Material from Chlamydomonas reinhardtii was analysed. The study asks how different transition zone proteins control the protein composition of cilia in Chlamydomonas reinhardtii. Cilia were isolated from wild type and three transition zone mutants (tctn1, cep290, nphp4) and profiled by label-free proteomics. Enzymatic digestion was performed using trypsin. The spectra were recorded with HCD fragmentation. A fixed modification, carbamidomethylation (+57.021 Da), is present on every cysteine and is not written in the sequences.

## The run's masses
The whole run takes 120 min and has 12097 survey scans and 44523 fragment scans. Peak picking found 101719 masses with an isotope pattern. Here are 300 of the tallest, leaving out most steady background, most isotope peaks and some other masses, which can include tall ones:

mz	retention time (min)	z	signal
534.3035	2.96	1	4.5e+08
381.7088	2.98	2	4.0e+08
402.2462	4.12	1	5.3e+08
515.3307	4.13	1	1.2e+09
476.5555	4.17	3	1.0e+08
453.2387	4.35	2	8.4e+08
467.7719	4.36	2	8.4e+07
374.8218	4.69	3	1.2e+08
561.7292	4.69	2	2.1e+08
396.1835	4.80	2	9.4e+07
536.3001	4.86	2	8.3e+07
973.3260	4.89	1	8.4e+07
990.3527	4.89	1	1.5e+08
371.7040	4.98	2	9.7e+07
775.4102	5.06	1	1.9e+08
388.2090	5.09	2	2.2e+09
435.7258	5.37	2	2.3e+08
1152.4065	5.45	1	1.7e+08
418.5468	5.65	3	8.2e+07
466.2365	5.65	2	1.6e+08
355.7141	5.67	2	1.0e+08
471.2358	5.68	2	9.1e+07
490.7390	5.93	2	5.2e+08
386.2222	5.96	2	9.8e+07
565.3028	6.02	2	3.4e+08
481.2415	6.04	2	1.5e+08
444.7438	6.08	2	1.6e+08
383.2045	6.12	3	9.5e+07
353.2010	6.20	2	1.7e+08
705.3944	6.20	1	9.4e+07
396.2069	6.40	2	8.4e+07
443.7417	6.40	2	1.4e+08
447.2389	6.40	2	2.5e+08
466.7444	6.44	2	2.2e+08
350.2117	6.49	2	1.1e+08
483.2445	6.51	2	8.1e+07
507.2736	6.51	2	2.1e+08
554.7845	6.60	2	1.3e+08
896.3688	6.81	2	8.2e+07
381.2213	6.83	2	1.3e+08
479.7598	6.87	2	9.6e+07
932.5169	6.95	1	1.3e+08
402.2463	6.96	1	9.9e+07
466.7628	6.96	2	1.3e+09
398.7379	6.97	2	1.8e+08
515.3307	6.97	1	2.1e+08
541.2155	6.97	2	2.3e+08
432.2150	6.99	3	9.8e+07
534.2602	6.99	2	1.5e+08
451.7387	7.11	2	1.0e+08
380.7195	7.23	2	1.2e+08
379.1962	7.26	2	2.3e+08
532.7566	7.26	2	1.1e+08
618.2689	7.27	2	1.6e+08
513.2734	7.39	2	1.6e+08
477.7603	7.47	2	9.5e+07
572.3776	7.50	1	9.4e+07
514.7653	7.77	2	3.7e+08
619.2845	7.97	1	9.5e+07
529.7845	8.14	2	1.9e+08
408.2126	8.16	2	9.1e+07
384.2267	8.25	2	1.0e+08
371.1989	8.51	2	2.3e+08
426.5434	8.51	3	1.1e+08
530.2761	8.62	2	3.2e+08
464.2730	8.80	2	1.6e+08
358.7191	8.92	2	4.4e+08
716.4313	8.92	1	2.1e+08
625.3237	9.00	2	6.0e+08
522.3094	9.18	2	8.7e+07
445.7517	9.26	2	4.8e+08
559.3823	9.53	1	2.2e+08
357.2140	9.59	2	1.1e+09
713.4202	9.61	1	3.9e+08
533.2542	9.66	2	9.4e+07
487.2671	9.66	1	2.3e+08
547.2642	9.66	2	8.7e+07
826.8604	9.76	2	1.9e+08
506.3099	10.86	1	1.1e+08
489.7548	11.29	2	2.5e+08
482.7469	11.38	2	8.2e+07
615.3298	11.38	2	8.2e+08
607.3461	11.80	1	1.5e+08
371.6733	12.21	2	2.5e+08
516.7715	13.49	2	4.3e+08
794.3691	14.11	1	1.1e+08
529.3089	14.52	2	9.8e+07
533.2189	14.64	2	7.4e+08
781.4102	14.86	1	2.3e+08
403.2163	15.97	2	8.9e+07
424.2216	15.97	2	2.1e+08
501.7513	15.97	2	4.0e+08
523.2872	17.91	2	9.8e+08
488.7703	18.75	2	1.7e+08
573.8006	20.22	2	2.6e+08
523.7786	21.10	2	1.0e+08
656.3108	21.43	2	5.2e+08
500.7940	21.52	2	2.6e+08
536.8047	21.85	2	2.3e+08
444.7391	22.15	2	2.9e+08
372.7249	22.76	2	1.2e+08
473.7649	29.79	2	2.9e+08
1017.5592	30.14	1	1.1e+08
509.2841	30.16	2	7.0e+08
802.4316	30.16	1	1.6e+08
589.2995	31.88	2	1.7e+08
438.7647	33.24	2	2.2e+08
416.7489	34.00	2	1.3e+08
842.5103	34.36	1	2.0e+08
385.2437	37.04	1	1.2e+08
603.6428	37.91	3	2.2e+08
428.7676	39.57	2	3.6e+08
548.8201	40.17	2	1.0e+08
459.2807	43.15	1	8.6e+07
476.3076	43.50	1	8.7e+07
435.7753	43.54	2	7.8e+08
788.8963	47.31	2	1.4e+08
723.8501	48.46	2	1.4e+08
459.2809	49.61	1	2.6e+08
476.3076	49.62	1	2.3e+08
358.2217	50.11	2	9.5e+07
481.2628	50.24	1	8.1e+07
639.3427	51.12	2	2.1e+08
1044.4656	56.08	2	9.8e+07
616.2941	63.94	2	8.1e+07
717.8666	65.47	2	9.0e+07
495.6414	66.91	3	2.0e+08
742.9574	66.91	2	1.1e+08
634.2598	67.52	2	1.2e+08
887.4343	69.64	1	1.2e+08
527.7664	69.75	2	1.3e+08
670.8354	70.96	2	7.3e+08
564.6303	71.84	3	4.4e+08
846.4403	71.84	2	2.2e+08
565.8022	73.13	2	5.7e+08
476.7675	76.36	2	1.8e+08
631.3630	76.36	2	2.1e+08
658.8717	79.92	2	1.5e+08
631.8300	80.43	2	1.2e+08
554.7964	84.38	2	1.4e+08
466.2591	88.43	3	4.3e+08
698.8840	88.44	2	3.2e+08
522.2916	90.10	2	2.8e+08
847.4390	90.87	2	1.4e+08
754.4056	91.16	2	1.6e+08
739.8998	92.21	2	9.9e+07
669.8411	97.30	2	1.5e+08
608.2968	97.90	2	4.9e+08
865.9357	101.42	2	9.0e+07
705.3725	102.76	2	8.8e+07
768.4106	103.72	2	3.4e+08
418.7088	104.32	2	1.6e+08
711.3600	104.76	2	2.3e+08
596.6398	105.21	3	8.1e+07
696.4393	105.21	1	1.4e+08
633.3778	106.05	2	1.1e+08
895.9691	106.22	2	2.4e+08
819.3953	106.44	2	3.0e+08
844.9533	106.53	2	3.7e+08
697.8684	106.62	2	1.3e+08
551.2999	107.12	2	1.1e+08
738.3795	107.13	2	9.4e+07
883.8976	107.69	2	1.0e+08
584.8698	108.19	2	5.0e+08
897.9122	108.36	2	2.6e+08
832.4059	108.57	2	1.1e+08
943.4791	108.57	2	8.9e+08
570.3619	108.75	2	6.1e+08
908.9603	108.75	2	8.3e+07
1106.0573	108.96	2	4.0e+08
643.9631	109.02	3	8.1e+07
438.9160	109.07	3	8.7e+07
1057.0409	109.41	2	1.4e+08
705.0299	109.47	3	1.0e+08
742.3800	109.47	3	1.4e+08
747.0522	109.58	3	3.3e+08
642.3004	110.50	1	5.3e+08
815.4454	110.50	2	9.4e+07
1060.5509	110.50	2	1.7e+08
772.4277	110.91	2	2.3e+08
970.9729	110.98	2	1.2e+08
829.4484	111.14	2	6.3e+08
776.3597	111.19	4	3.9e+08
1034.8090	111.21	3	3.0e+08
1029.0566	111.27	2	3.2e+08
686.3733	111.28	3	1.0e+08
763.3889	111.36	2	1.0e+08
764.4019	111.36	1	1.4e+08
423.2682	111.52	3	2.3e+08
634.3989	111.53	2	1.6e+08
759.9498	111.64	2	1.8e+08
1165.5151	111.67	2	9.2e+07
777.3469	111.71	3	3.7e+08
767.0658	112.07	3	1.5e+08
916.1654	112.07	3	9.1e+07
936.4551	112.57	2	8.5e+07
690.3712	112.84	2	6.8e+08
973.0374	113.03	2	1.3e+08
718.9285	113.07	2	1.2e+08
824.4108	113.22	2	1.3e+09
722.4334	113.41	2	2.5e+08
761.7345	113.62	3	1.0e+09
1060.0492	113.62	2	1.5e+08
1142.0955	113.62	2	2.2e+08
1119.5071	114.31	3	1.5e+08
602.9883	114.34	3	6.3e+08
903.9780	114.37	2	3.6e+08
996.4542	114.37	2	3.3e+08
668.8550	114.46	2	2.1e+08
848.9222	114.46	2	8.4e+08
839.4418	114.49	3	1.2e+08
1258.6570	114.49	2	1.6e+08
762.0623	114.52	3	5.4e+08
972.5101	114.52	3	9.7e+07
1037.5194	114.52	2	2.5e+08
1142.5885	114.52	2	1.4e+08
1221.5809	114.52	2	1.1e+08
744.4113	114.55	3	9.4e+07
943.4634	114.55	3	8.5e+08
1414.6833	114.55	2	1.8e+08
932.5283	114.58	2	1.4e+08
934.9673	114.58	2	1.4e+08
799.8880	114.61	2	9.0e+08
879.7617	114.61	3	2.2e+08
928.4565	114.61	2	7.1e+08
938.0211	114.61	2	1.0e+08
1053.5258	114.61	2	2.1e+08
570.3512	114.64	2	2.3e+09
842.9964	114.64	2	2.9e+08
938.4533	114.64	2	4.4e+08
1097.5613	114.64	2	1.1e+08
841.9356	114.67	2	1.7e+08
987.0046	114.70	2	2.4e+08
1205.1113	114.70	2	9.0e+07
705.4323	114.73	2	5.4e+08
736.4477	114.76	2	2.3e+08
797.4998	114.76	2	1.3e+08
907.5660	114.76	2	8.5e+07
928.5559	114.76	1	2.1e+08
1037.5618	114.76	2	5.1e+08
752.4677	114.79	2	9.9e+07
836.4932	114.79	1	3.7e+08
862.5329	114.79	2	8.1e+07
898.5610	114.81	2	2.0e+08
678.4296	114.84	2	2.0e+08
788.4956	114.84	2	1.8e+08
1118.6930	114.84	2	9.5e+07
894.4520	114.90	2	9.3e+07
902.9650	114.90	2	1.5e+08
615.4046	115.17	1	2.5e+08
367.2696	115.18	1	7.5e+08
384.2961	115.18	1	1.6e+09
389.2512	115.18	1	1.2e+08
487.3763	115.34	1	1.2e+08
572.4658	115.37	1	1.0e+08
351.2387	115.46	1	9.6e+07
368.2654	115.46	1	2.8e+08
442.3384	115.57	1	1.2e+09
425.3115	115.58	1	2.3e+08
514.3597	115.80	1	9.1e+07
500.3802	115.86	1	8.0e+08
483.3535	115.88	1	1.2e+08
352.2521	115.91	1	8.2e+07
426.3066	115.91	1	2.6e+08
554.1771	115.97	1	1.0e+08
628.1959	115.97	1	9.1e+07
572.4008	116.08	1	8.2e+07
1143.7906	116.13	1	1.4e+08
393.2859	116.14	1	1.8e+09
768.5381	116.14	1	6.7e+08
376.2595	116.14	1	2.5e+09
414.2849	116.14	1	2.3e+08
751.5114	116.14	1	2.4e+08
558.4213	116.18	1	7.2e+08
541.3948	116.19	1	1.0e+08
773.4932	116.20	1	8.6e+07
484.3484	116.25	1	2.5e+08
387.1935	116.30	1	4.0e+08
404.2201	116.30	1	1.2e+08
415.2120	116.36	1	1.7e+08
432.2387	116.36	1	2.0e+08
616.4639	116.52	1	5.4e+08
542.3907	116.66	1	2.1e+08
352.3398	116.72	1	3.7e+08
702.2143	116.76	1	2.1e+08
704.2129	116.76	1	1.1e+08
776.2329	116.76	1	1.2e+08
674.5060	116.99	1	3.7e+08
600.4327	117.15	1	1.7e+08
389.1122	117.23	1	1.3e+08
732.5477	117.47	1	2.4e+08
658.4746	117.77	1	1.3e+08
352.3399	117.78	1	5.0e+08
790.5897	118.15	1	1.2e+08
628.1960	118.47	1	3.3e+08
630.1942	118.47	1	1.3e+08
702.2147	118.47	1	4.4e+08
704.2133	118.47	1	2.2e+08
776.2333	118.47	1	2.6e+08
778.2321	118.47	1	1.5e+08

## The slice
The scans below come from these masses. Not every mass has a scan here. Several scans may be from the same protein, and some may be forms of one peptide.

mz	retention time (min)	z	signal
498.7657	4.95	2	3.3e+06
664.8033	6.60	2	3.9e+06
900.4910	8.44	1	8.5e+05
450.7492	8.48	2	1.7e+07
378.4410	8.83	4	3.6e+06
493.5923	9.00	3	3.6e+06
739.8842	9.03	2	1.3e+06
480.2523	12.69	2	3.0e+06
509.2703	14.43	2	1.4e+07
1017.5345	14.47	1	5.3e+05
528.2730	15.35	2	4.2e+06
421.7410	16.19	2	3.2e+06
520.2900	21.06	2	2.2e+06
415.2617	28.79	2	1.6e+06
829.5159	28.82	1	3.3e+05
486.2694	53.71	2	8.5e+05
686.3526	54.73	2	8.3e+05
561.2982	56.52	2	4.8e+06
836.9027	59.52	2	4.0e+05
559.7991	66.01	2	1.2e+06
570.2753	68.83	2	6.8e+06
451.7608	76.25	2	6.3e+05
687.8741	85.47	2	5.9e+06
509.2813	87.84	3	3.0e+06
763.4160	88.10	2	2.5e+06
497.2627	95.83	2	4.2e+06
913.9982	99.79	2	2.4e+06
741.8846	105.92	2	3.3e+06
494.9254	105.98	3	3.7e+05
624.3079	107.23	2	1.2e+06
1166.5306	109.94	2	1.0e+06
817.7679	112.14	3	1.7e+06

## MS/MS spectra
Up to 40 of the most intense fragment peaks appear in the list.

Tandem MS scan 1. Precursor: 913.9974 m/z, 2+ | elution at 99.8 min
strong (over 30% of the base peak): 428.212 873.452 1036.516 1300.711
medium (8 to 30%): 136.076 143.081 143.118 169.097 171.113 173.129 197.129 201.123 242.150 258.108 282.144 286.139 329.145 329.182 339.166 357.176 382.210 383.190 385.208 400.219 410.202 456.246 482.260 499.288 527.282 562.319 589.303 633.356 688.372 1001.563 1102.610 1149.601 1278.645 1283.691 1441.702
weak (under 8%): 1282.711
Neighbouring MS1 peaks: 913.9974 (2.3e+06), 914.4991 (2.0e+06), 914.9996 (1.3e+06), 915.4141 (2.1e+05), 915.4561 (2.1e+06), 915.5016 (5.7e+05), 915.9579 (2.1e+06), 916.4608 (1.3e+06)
Ion assignments:
562.319: y5
633.356: y6 +A
1001.563: y10
1102.610: y11 +T
1300.711: y13 +PT
171.113: b2 +VA
242.150: b3 +A
428.212: b5 +AD
527.282: b6 +V
1283.691: y13-NH3
410.202: b5-H2O
143.118: a2
400.219: a5
499.288: a6
143.081: AA internal
197.129: VP internal
258.108: AAD internal
286.139: ADV internal
329.145: AAAD internal
329.182: TLN internal
357.176: AADV internal
383.190: ADVP internal
Peptide: VAAADVPTTPTAVATLNSK
Chance of being right: 0.85
From: FAS1 domain-containing protein (CHLRE_12g492600v5, A8JDR9)

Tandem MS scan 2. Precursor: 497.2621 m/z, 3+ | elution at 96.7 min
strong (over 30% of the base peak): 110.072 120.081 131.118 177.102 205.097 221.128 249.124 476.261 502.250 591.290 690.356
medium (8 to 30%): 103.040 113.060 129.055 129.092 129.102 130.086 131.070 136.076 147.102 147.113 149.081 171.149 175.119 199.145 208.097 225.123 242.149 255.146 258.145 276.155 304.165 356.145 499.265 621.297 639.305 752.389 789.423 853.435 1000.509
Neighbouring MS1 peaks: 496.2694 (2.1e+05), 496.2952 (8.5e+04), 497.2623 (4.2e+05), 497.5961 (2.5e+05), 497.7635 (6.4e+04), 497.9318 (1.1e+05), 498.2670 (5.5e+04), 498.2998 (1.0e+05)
Ion assignments:
147.113: y1 +K
276.155: y2 +E
502.250: y4 +PE
639.305: y5 +H
752.389: y6 +L
853.435: y7 +T
1000.509: y8 +F
242.149: b2 +LQ
129.102: y1-H2O
130.086: y1-NH3
258.145: y2-H2O
621.297: y5-H2O
225.123: b2-NH3
356.145: PEE internal
499.265: FTLH internal
110.072: imm H
120.081: imm F
Peptide: LQTFFTLHPEEK
Chance of being right: 0.99
From: Uncharacterized protein (CHLRE_03g153700v5, A0A2K3DVV8)
Probable co-eluting peptide: GFVVDGFPR [z=2] - y1 175.119, b2 205.097, b3 304.165, y4 476.261, y5 591.290, y6 690.356, y7 789.423

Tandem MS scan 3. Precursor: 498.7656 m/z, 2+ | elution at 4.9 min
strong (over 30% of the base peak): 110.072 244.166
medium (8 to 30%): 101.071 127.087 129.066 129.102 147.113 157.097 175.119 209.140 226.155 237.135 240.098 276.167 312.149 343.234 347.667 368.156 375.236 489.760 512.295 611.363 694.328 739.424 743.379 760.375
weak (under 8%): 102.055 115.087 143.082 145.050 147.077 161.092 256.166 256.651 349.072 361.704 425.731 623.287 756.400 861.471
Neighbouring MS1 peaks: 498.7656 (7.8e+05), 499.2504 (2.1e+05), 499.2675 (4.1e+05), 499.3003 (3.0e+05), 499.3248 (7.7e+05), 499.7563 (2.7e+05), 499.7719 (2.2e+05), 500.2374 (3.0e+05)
Ion assignments:
175.119: y1 +R
276.167: y2 +T
375.236: y3 +V
512.295: y4 +H
256.651: y4++
611.363: y5 +V
739.424: y6 +Q
361.704: y6-NH3++
425.731: y7-NH3++
240.098: b2-H2O
368.156: b3-H2O
102.055: a1
489.760: precursor-H2O++
101.071: imm Q
110.072: imm H
Peptide: EQQVHVTR
Chance of being right: 0.99
From: Uncharacterized protein (CHLRE_03g153700v5, A0A2K3DVV8)

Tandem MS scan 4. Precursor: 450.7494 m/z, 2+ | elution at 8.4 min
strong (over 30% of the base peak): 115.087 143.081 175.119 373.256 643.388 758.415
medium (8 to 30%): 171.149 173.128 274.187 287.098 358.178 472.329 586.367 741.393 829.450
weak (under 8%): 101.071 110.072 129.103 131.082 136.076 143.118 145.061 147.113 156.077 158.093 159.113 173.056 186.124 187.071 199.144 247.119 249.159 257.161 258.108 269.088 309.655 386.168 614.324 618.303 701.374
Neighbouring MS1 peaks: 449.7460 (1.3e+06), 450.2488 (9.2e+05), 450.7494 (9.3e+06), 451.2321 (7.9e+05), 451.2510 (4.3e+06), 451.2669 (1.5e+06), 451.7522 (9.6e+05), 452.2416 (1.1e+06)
Ion assignments:
175.119: y1 +R
274.187: y2 +V
373.256: y3 +V
472.329: y4 +V
586.367: y5 +N
643.388: y6 +G
758.415: y7 +N[Deamidated]
829.450: y8 +A
143.081: b2 +AA
258.108: b3 +N[Deamidated]
158.093: y1-NH3
257.161: y2-NH3
741.393: y7-NH3
115.087: a2
145.061: N[Deamidated]G-CO internal
171.149: VV-CO internal
173.056: N[Deamidated]G internal
187.071: AN[Deamidated] internal
199.144: VV internal
287.098: N[Deamidated]GN internal
386.168: N[Deamidated]GNV internal
Peptide: AAN[Deamidated]GNVVVR
Chance of being right: 0.99
From: FAS1 domain-containing protein (CHLRE_12g492600v5, A8JDR9)

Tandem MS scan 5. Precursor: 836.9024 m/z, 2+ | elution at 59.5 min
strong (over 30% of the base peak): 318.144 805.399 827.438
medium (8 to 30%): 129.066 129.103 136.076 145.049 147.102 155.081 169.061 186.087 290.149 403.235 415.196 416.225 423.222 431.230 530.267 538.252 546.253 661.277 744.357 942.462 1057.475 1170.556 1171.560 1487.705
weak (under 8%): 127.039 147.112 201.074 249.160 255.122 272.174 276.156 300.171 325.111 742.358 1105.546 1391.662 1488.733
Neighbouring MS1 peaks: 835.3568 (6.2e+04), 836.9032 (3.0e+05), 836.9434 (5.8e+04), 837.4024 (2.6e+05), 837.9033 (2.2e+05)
Ion assignments:
416.225: y4
530.267: y5 +N
827.438: y8 +PTV
942.462: y9 +D
1057.475: y10 +D
1170.556: y11 +L
1487.705: y14 +PGY
744.357: y14++
186.087: b2 +GQ
169.061: b2-NH3
318.144: PGY internal
431.230: PGYL internal
546.253: PGYLD internal
661.277: PGYLDD internal
136.076: imm Y
1171.560: y11 13C
Peptide: GQPGYLDDPTVNPGSR
Chance of being right: 0.90
From: glucose-6-phosphate dehydrogenase (NADP(+)) (CHLRE_17g725550v5, A0A2K3CQK6)

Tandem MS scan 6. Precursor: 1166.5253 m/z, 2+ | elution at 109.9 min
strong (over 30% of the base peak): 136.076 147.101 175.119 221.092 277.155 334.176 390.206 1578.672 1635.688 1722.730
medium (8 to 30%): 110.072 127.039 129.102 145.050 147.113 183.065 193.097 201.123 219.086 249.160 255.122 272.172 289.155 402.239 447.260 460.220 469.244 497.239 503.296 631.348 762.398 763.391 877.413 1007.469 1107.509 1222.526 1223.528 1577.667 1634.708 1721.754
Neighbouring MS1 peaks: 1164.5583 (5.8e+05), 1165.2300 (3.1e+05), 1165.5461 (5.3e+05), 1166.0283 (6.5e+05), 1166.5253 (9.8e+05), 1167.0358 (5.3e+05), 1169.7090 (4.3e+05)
Ion assignments:
175.119: y1 +R
390.206: y3 +SQ
503.296: y4 +L
631.348: y5 +Q
762.398: y6 +M
877.413: y7 +D
1107.509: y9 +TE
1222.526: y10 +D
1577.667: y13 +PEE
1634.708: y14 +G
1721.754: y15 +S
221.092: b2 +GY
334.176: b3 +I
497.239: b4 +Y
193.097: a2
469.244: a4
201.123: LS internal
249.160: YI-CO internal
277.155: YI internal
460.220: MQLS internal
136.076: imm Y
1223.528: y10 13C
1578.672: y13 13C
Peptide: GYIYLSGPEEDTEDMQLSQR picked at isotope +1
Chance of being right: 0.99
From: Uncharacterized protein (CHLRE_03g153700v5, A0A2K3DVV8)

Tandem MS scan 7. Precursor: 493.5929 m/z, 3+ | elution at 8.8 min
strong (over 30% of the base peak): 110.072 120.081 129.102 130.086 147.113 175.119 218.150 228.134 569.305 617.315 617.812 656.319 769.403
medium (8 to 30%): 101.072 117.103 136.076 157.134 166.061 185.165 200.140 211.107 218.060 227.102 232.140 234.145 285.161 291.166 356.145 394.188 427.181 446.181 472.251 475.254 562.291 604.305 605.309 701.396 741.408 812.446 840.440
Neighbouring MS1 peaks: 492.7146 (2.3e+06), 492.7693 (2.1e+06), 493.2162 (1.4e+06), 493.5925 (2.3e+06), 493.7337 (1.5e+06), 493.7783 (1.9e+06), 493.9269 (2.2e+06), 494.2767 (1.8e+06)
Ion assignments:
175.119: y1 +R
472.251: y4 +PAE
569.305: y5 +P
562.291: y10++
228.134: b2 +VQ
617.315: y11-H2O++
617.812: y11-NH3++
211.107: b2-NH3
200.140: a2
356.145: PEE internal
427.181: PEEA internal
101.072: imm Q
Peptide: VQQPEEAKPPAER
Chance of being right: 0.90
From: Uncharacterized protein (CHLRE_03g153700v5, A0A2K3DVV8)

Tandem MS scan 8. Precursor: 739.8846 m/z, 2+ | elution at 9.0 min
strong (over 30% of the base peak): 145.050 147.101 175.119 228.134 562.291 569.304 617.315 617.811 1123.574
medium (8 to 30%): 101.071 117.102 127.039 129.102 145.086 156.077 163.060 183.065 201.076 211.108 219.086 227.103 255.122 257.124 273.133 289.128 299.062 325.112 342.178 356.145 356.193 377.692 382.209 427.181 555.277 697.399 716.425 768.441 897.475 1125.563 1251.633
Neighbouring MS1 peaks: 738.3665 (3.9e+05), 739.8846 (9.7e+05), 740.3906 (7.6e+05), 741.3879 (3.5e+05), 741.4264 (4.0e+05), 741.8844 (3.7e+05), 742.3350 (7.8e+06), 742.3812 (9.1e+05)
Same neutral mass as scan 7, at another charge and at about the same time. Shared peaks include that scan's b2, y1, y5 and y10++.
Ion assignments:
175.119: y1 +R
569.304: y5
697.399: y6 +K
768.441: y7 +A
897.475: y8 +E
1123.574: y10 +PE
562.291: y10++
1251.633: y11 +Q
228.134: b2 +VQ
356.193: b3 +Q
617.315: y11-H2O++
617.811: y11-NH3++
211.108: b2-NH3
227.103: PE internal
257.124: QQ internal
356.145: PEE internal
427.181: PEEA internal
555.277: PEEAK internal
101.071: imm Q
Peptide: VQQPEEAKPPAER
Chance of being right: 0.99
From: Uncharacterized protein (CHLRE_03g153700v5, A0A2K3DVV8)

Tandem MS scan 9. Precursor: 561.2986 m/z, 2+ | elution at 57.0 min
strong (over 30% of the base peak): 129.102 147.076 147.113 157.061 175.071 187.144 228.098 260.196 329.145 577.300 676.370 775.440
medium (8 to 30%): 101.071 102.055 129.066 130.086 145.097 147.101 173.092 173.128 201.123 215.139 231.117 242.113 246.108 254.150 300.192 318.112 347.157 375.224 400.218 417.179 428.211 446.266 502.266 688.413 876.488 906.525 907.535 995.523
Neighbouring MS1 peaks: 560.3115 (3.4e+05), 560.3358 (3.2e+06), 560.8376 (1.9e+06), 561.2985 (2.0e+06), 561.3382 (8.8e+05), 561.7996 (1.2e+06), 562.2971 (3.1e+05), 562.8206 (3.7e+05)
Ion assignments:
147.113: y1 +K
260.196: y2 +I
375.224: y3 +D
577.300: y5 +MA
676.370: y6 +V
775.440: y7 +V
876.488: y8 +T
175.071: b2 +SS
246.108: b3 +A
347.157: b4 +T
129.102: y1-H2O
130.086: y1-NH3
157.061: b2-H2O
228.098: b3-H2O
329.145: b4-H2O
428.211: b5-H2O
147.076: a2
145.097: AT-CO internal
173.092: AT internal
173.128: TV-CO internal
201.123: TV internal
231.117: VM internal
300.192: TVV internal
318.112: MAD internal
417.179: VMAD internal
Peptide: SSATVVMADIK
Chance of being right: 0.99
From: FAS1 domain-containing protein (CHLRE_12g492600v5, A8JDR9)

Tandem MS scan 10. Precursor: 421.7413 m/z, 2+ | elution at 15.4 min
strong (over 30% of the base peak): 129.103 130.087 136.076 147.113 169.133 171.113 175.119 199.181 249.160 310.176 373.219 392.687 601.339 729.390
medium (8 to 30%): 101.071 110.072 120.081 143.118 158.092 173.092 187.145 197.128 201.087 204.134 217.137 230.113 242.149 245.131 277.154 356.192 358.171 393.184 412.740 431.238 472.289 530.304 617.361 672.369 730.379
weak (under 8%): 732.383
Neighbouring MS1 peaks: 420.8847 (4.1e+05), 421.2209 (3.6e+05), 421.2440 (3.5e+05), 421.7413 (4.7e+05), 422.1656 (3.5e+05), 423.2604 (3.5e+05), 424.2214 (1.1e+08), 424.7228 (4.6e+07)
Ion assignments:
175.119: y1 +R
373.219: y3 +PT
472.289: y4 +V
672.369: y6 +AE
729.390: y7 +G
171.113: b2 +LG
242.149: b3 +A
158.092: y1-NH3
356.192: y3-NH3
143.118: a2
412.740: precursor-H2O++
Peptide: LGAEVPTR
Chance of being right: 0.99
From: Uncharacterized protein (CHLRE_03g153700v5, A0A2K3DVV8)

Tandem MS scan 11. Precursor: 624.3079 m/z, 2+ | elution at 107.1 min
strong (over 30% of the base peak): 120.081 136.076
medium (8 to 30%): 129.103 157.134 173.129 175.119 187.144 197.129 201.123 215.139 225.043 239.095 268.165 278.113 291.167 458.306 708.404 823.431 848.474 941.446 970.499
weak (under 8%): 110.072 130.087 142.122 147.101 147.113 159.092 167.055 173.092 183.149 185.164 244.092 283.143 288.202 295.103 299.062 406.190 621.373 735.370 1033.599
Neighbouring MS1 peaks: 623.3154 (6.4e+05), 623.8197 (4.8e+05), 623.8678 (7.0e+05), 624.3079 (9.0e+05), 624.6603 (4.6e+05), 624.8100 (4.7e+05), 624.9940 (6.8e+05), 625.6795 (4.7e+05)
Ion assignments:
175.119: y1 +R
288.202: y2 +I
458.306: y4 +GI
621.373: y5 +Y
708.404: y6 +S
823.431: y7 +D
970.499: y8 +F
278.113: b3 +GGY
120.081: imm F
136.076: imm Y
Peptide: GGYFDSYGIIR
Chance of being right: 0.99
From: glucose-6-phosphate dehydrogenase (NADP(+)) (CHLRE_17g725550v5, A0A2K3CQK6)

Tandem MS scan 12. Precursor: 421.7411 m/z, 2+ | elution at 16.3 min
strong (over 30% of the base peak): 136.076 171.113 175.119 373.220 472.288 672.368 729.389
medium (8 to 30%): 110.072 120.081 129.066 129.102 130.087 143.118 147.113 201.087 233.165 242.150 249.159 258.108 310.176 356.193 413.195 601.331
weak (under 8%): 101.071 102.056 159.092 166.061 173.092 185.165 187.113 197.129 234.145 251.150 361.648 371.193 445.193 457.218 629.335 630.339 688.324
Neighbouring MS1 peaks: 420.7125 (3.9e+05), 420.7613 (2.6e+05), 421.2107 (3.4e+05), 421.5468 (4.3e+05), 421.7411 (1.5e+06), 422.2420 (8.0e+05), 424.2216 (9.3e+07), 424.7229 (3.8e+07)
Same precursor as scan 10. The peaks in common include that scan's b2, b3, y1, y3, y4, y6 and y7.
Ion assignments:
175.119: y1 +R
373.220: y3 +PT
472.288: y4 +V
601.331: y5 +E
672.368: y6 +A
729.389: y7 +G
171.113: b2 +LG
242.150: b3 +A
371.193: b4 +E
356.193: y3-NH3
143.118: a2
101.071: GA-CO internal
129.066: GA internal
173.092: AE-CO internal
197.129: VP internal
201.087: AE internal
258.108: GAE internal
102.056: imm E
Peptide: LGAEVPTR
Chance of being right: 0.99
From: Uncharacterized protein (CHLRE_03g153700v5, A0A2K3DVV8)

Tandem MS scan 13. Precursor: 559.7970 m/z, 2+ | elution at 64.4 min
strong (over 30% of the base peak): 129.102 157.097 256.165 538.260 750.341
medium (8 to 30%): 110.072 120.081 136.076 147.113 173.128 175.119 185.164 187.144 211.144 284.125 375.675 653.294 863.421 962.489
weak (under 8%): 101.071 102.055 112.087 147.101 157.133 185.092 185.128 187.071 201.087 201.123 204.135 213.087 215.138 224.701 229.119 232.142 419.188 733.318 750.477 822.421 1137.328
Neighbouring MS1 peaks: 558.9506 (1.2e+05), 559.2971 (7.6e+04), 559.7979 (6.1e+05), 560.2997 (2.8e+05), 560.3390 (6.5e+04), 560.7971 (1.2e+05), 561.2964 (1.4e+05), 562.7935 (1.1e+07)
Ion assignments:
175.119: y1 +R
538.260: y4 +AYE
653.294: y5 +D
750.341: y6 +P
375.675: y6++
863.421: y7 +I
962.489: y8 +V
157.097: b2 +GV
256.165: b3 +V
733.318: y6-NH3
129.102: a2
185.092: PD-CO internal
187.071: DA internal
211.144: IP internal
213.087: PD internal
284.125: PDA internal
102.055: imm E
112.087: imm R-NH3
136.076: imm Y
Peptide: GVVIPDAYER
Chance of being right: 0.99
From: glucose-6-phosphate dehydrogenase (NADP(+)) (CHLRE_17g725550v5, A0A2K3CQK6)

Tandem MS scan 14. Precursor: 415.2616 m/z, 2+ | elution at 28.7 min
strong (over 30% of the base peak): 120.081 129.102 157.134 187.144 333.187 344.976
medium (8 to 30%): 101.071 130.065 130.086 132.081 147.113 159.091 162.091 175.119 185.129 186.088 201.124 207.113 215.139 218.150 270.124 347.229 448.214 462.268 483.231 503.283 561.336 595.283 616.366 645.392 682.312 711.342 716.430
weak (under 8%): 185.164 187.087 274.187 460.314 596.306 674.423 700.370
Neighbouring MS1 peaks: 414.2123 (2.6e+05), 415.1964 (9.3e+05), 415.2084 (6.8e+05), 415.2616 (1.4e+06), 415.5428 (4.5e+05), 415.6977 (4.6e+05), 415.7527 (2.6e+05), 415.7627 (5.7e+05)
Ion assignments:
147.113: y1 +K
347.229: y3 +SI
460.314: y4 +L
645.392: y6 +GQ
716.430: y7 +A
185.129: b2 +LA
129.102: y1-H2O
130.086: y1-NH3
157.134: a2
101.071: imm Q
Peptide: LAGQLSIK
Chance of being right: 0.99
From: Uncharacterized protein (CHLRE_03g153700v5, A0A2K3DVV8)

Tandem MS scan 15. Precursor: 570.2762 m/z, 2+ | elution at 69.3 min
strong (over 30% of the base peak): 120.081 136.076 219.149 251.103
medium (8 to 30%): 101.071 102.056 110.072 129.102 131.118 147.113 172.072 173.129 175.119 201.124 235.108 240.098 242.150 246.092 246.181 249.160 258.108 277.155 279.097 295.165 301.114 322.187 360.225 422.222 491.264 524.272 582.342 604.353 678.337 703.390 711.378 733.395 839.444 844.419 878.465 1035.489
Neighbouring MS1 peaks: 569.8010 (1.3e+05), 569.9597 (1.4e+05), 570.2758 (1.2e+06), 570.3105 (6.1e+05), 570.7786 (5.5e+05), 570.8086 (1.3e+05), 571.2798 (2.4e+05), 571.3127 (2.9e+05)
Ion assignments:
147.113: y1 +K
246.181: y2 +V
360.225: y3 +N
491.264: y4 +M
604.353: y5 +L
733.395: y6 +E
279.097: b2 +DY
129.102: y1-H2O
844.419: y7-NH3
422.222: y7-H2O++
251.103: a2
101.071: imm Q
102.056: imm E
136.076: imm Y
Peptide: DYQELMNVK
Chance of being right: 0.90
From: Keratin, type II cytoskeletal 2 epidermal (KRT2, P35908, Homo sapiens) (or a close relative), a common contaminant

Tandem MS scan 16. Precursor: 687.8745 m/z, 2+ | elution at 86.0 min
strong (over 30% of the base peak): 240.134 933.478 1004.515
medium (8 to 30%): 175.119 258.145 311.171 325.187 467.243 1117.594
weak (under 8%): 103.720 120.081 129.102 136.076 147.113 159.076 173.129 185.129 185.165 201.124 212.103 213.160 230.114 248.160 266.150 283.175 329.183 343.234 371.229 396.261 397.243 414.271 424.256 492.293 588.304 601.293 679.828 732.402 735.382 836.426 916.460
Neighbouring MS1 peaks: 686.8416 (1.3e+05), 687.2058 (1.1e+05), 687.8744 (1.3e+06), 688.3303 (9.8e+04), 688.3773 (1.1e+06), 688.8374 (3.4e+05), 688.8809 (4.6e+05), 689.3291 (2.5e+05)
Ion assignments:
175.119: y1 +R
492.293: y4 +AFV
735.382: y6 +NE
836.426: y7 +T
933.478: y8 +P
467.243: y8++
1004.515: y9 +A
1117.594: y10 +L
159.076: b2 +GT
258.145: b3 +V
371.229: b4 +L
916.460: y8-NH3
240.134: b3-H2O
424.256: b5-H2O
343.234: a4
173.129: TV-CO internal
185.129: LA internal
185.165: VL-CO internal
201.124: TV internal
213.160: VL internal
120.081: imm F
Peptide: GTVLAPTNEAFVR
Chance of being right: 0.99
From: FAS1 domain-containing protein (CHLRE_12g492600v5, A8JDR9)

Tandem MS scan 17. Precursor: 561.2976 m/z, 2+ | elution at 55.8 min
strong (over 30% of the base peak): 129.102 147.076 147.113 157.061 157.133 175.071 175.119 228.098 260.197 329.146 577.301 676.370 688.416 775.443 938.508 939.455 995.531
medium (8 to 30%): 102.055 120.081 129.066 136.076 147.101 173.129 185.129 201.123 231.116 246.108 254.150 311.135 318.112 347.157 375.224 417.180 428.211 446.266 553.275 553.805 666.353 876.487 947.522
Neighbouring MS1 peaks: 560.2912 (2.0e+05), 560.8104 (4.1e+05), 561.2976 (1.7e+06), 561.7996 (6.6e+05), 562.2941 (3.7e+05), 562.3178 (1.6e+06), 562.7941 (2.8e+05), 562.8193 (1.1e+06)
The same precursor as scan 9. The peaks in common include that scan's b4, y1, y2, y3, y5, y6, y7 and y8.
Ion assignments:
147.113: y1 +K
260.197: y2 +I
375.224: y3 +D
446.266: y4 +A
577.301: y5 +M
676.370: y6 +V
775.443: y7 +V
876.487: y8 +T
947.522: y9 +A
175.071: b2 +SS
246.108: b3 +A
347.157: b4 +T
129.102: y1-H2O
157.061: b2-H2O
228.098: b3-H2O
329.146: b4-H2O
428.211: b5-H2O
147.076: a2
173.129: TV-CO internal
201.123: TV internal
231.116: VM internal
318.112: MAD internal
417.180: VMAD internal
Peptide: SSATVVMADIK
Chance of being right: 0.99
From: FAS1 domain-containing protein (CHLRE_12g492600v5, A8JDR9)

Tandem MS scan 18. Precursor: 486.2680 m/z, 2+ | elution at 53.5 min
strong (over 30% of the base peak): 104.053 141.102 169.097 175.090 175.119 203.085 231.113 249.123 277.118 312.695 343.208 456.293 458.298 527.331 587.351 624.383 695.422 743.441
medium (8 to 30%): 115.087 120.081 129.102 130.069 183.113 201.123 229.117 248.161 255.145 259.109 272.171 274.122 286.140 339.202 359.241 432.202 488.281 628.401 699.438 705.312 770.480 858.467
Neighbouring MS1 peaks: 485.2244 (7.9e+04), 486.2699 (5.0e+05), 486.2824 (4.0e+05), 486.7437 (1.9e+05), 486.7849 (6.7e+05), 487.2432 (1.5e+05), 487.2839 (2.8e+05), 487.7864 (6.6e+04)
Ion assignments:
175.119: y1 +R
272.171: y2 +P
343.208: y3 +A
456.293: y4 +I
527.331: y5 +A
624.383: y6 +P
312.695: y6++
695.422: y7 +A
277.118: b2 +EF
255.145: y2-NH3
259.109: b2-H2O
249.123: a2
120.081: imm F
Peptide: EFAPAIAPR
Chance of being right: 0.99
From: Uncharacterized protein (CHLRE_03g153700v5, A0A2K3DVV8)
Probable co-eluting peptide: LDGVVEIAR [z=2] - b2 229.117, b3 286.140, y3 359.241, y4 488.281, y5 587.351, y7 743.441, y8 858.467

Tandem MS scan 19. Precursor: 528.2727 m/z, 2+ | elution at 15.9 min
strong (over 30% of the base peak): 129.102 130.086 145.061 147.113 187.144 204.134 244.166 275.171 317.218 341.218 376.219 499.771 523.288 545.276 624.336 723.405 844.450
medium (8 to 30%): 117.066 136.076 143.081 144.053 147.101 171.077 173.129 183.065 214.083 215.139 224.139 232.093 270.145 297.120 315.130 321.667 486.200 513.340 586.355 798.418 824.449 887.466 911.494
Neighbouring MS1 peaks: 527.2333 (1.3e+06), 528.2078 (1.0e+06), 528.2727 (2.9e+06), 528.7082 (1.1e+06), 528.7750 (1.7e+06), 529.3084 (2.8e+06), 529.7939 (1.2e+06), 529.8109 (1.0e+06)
Ion assignments:
147.113: y1 +K
204.134: y2 +G
275.171: y3 +A
376.219: y4 +T
523.288: y5 +F
624.336: y6 +T
723.405: y7 +V
824.449: y8 +T
145.061: b2 +SG
232.093: b3 +S
129.102: y1-H2O
130.086: y1-NH3
214.083: b3-H2O
315.130: b4-H2O
117.066: a2
Peptide: SGSTVTFTAGK
Chance of being right: 0.99
From: FAS1 domain-containing protein (CHLRE_12g492600v5, A8JDR9)

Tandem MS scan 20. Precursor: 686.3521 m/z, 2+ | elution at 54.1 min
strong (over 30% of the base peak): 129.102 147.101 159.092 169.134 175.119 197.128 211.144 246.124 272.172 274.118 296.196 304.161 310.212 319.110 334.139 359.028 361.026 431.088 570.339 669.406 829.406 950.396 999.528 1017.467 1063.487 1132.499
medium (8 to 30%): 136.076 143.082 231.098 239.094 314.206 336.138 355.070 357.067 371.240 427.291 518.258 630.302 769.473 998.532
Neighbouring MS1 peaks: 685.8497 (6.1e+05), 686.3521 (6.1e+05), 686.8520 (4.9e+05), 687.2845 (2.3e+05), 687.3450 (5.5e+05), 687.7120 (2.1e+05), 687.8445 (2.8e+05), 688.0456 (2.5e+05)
Ion assignments:
175.119: y1 +R
272.172: y2 +P
371.240: y3 +V
570.339: y5 +AQ
669.406: y6 +V
998.532: y9 +DDV
143.082: b2 +AA
999.528: y9 13C
Peptide: AATEDDVVAQVPR picked at isotope +1
Chance of being right: 0.99
From: Uncharacterized protein (CHLRE_03g153700v5, A0A2K3DVV8)

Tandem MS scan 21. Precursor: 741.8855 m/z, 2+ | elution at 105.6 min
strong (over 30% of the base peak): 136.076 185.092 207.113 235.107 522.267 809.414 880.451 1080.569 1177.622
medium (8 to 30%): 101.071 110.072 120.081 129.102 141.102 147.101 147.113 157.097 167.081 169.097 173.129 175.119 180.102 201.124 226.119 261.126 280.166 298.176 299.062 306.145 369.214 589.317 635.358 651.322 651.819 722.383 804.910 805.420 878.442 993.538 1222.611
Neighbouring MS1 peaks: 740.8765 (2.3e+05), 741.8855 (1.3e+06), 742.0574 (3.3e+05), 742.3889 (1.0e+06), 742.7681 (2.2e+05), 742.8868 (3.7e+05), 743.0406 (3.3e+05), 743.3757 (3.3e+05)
Ion assignments:
175.119: y1 +R
522.267: y4 +PSY
722.383: y6 +SL
809.414: y7 +S
880.451: y8 +A
993.538: y9 +I
1080.569: y10 +S
1177.622: y11 +P
589.317: y11++
235.107: b2 +YA
306.145: b3 +A
207.113: a2
141.102: AP-CO internal
157.097: PS-CO internal
167.081: PS-H2O internal
169.097: AP internal
173.129: SI-CO internal
185.092: PS internal
201.124: SI internal
280.166: PSI-H2O internal
298.176: PSI internal
369.214: APSI internal
136.076: imm Y
Peptide: YAAPSIASSLPSYR
Chance of being right: 0.99
From: Uncharacterized protein (CHLRE_03g153700v5, A0A2K3DVV8)

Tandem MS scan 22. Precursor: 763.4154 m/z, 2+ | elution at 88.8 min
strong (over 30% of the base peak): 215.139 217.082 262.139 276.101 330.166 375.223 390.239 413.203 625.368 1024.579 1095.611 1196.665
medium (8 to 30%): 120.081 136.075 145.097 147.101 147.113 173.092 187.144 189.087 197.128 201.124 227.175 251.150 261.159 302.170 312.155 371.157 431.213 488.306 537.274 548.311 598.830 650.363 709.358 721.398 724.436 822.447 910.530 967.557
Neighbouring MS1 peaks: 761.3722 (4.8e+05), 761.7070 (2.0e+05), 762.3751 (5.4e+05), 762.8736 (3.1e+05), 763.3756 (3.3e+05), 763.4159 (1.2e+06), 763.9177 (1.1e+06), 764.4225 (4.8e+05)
Ion assignments:
147.113: y1 +K
262.139: y2 +D
375.223: y3 +I
488.306: y4 +I
625.368: y5 +H
724.436: y6 +V
910.530: y8 +SV
967.557: y9 +G
1024.579: y10 +G
1095.611: y11 +A
548.311: y11++
1196.665: y12 +T
598.830: y12++
217.082: b2 +TD
330.166: b3 +I
431.213: b4 +T
312.155: b3-H2O
413.203: b4-H2O
189.087: a2
302.170: a3
145.097: TA-CO internal
173.092: TA internal
187.144: IT-CO internal
197.128: IT-H2O internal
215.139: IT internal
227.175: II internal
251.150: HI internal
Peptide: TDITAGGSVVHIIDK
Chance of being right: 0.99
From: FAS1 domain-containing protein (CHLRE_12g492600v5, A8JDR9)

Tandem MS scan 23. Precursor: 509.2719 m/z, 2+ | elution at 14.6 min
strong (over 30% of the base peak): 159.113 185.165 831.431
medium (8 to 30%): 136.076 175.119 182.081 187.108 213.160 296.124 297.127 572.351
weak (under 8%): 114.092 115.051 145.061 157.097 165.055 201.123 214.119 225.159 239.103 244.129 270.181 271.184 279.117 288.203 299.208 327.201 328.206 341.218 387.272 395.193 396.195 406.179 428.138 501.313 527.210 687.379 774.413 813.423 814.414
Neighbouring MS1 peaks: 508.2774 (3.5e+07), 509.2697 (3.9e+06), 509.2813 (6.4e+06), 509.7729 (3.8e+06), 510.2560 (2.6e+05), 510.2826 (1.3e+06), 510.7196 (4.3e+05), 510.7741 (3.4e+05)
Ion assignments:
175.119: y1 +R
288.203: y2 +I
387.272: y3 +V
501.313: y4 +N
572.351: y5 +A
687.379: y6 +D
774.413: y7 +S
831.431: y8 +G
187.108: b2 +SV
244.129: b3 +G
813.423: y8-H2O
159.113: a2
145.061: GS internal
157.097: VG internal
185.165: VI-CO internal
213.160: VI internal
214.119: NV internal
327.201: NVI internal
Peptide: SVGSDANVIR
Chance of being right: 0.99
From: FAS1 domain-containing protein (CHLRE_12g492600v5, A8JDR9)

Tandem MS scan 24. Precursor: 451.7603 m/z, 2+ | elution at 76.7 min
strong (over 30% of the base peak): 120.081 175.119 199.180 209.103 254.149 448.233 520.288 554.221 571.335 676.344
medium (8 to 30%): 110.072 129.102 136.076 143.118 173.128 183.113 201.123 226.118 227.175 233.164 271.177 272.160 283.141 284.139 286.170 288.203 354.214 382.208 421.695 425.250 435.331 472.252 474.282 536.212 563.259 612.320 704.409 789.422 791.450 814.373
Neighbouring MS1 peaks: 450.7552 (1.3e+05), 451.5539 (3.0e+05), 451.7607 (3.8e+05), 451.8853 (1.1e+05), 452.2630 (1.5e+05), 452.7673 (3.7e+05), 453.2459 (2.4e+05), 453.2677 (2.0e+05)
Ion assignments:
175.119: y1 +R
288.203: y2 +I
448.233: y3 +C
563.259: y4 +D
676.344: y5 +L
789.422: y6 +I
227.175: b2 +LI
271.177: y2-NH3
199.180: a2
Peptide: LILDCIR
Chance of being right: 0.99
From: glucose-6-phosphate dehydrogenase (NADP(+)) (CHLRE_17g725550v5, A0A2K3CQK6)

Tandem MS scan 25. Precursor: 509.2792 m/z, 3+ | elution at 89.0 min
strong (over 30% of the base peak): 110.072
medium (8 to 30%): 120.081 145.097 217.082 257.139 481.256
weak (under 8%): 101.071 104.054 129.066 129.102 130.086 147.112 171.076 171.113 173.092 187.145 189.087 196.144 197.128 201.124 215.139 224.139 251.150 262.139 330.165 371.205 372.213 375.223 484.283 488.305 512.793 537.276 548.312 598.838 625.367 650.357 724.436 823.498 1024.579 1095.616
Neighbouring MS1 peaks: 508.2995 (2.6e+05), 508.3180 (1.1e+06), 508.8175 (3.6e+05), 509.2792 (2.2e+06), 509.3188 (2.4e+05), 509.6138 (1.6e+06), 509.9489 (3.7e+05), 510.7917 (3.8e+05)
Same neutral mass as scan 22, at another charge and at about the same time. Recurring here: that scan's y3, y4, y5, y6, y10, y11, y11++ and y12++.
Ion assignments:
147.112: y1 +K
262.139: y2 +D
375.223: y3 +I
488.305: y4 +I
625.367: y5 +H
724.436: y6 +V
823.498: y7 +V
484.283: y9++ +GS
1024.579: y10 +G
512.793: y10++
1095.616: y11 +A
548.312: y11++
598.838: y12++ +T
217.082: b2 +TD
330.165: b3 +I
129.102: y1-H2O
130.086: y1-NH3
189.087: a2
101.071: AG-CO internal
129.066: AG internal
145.097: TA-CO internal
173.092: TA internal
187.145: IT-CO internal
197.128: IT-H2O internal
215.139: IT internal
251.150: HI internal
110.072: imm H
Peptide: TDITAGGSVVHIIDK
Chance of being right: 0.99
From: FAS1 domain-containing protein (CHLRE_12g492600v5, A8JDR9)

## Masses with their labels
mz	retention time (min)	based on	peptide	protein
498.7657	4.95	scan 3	EQQVHVTR	Uncharacterized protein (A0A2K3DVV8)
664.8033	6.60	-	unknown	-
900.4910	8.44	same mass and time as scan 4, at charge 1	AAN[Deamidated]GNVVVR	FAS1 domain-containing protein (A8JDR9)
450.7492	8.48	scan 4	AAN[Deamidated]GNVVVR	FAS1 domain-containing protein (A8JDR9)
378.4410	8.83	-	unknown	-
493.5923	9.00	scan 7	VQQPEEAKPPAER	Uncharacterized protein (A0A2K3DVV8)
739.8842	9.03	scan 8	VQQPEEAKPPAER	Uncharacterized protein (A0A2K3DVV8)
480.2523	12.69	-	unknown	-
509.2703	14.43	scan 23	SVGSDANVIR	FAS1 domain-containing protein (A8JDR9)
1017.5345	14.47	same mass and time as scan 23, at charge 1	SVGSDANVIR	FAS1 domain-containing protein (A8JDR9)
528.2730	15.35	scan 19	SGSTVTFTAGK	FAS1 domain-containing protein (A8JDR9)
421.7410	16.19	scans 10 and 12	LGAEVPTR	Uncharacterized protein (A0A2K3DVV8)
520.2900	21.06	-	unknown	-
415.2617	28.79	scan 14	LAGQLSIK	Uncharacterized protein (A0A2K3DVV8)
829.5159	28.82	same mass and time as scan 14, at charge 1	LAGQLSIK	Uncharacterized protein (A0A2K3DVV8)
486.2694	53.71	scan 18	EFAPAIAPR	Uncharacterized protein (A0A2K3DVV8)
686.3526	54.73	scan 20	AATEDDVVAQVPR picked at isotope +1	Uncharacterized protein (A0A2K3DVV8)
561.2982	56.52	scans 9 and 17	SSATVVMADIK	FAS1 domain-containing protein (A8JDR9)
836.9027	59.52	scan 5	GQPGYLDDPTVNPGSR	glucose-6-phosphate dehydrogenase (NADP(+)) (A0A2K3CQK6)
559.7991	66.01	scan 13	GVVIPDAYER	glucose-6-phosphate dehydrogenase (NADP(+)) (A0A2K3CQK6)
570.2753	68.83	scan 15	DYQELMNVK	KRT2 of Homo sapiens (or a close relative), a contaminant
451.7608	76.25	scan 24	LILDCIR	glucose-6-phosphate dehydrogenase (NADP(+)) (A0A2K3CQK6)
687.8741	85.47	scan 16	GTVLAPTNEAFVR	FAS1 domain-containing protein (A8JDR9)
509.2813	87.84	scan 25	TDITAGGSVVHIIDK	FAS1 domain-containing protein (A8JDR9)
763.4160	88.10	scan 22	TDITAGGSVVHIIDK	FAS1 domain-containing protein (A8JDR9)
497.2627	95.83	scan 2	LQTFFTLHPEEK	Uncharacterized protein (A0A2K3DVV8)
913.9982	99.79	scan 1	VAAADVPTTPTAVATLNSK	FAS1 domain-containing protein (A8JDR9)
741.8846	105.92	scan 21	YAAPSIASSLPSYR	Uncharacterized protein (A0A2K3DVV8)
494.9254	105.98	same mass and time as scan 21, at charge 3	YAAPSIASSLPSYR	Uncharacterized protein (A0A2K3DVV8)
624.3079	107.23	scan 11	GGYFDSYGIIR	glucose-6-phosphate dehydrogenase (NADP(+)) (A0A2K3CQK6)
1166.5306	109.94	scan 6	GYIYLSGPEEDTEDMQLSQR picked at isotope +1	Uncharacterized protein (A0A2K3DVV8)
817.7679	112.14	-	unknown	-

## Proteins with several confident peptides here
- Scans 1, 4, 9, 16, 17, 19, 22, 23 and 25: 7 peptides of FAS1 domain-containing protein (CHLRE_12g492600v5, A8JDR9). These scans cover residues 132-165, 245-263, 358-370 and 427-448 of its 521 residues.
- Scans 2, 3, 6, 7, 8, 10, 12, 14, 18, 20 and 21: 9 peptides of Uncharacterized protein (CHLRE_03g153700v5, A0A2K3DVV8). These scans cover residues 23-35, 176-202, 230-237, 306-314, 326-345, 365-372, 469-480 and 524-531 of its 556 residues.
- Scans 5, 11, 13 and 24: 4 peptides of glucose-6-phosphate dehydrogenase (NADP(+)) (CHLRE_17g725550v5, A0A2K3CQK6). These scans cover residues 199-209, 265-280 and 378-394 of its 499 residues.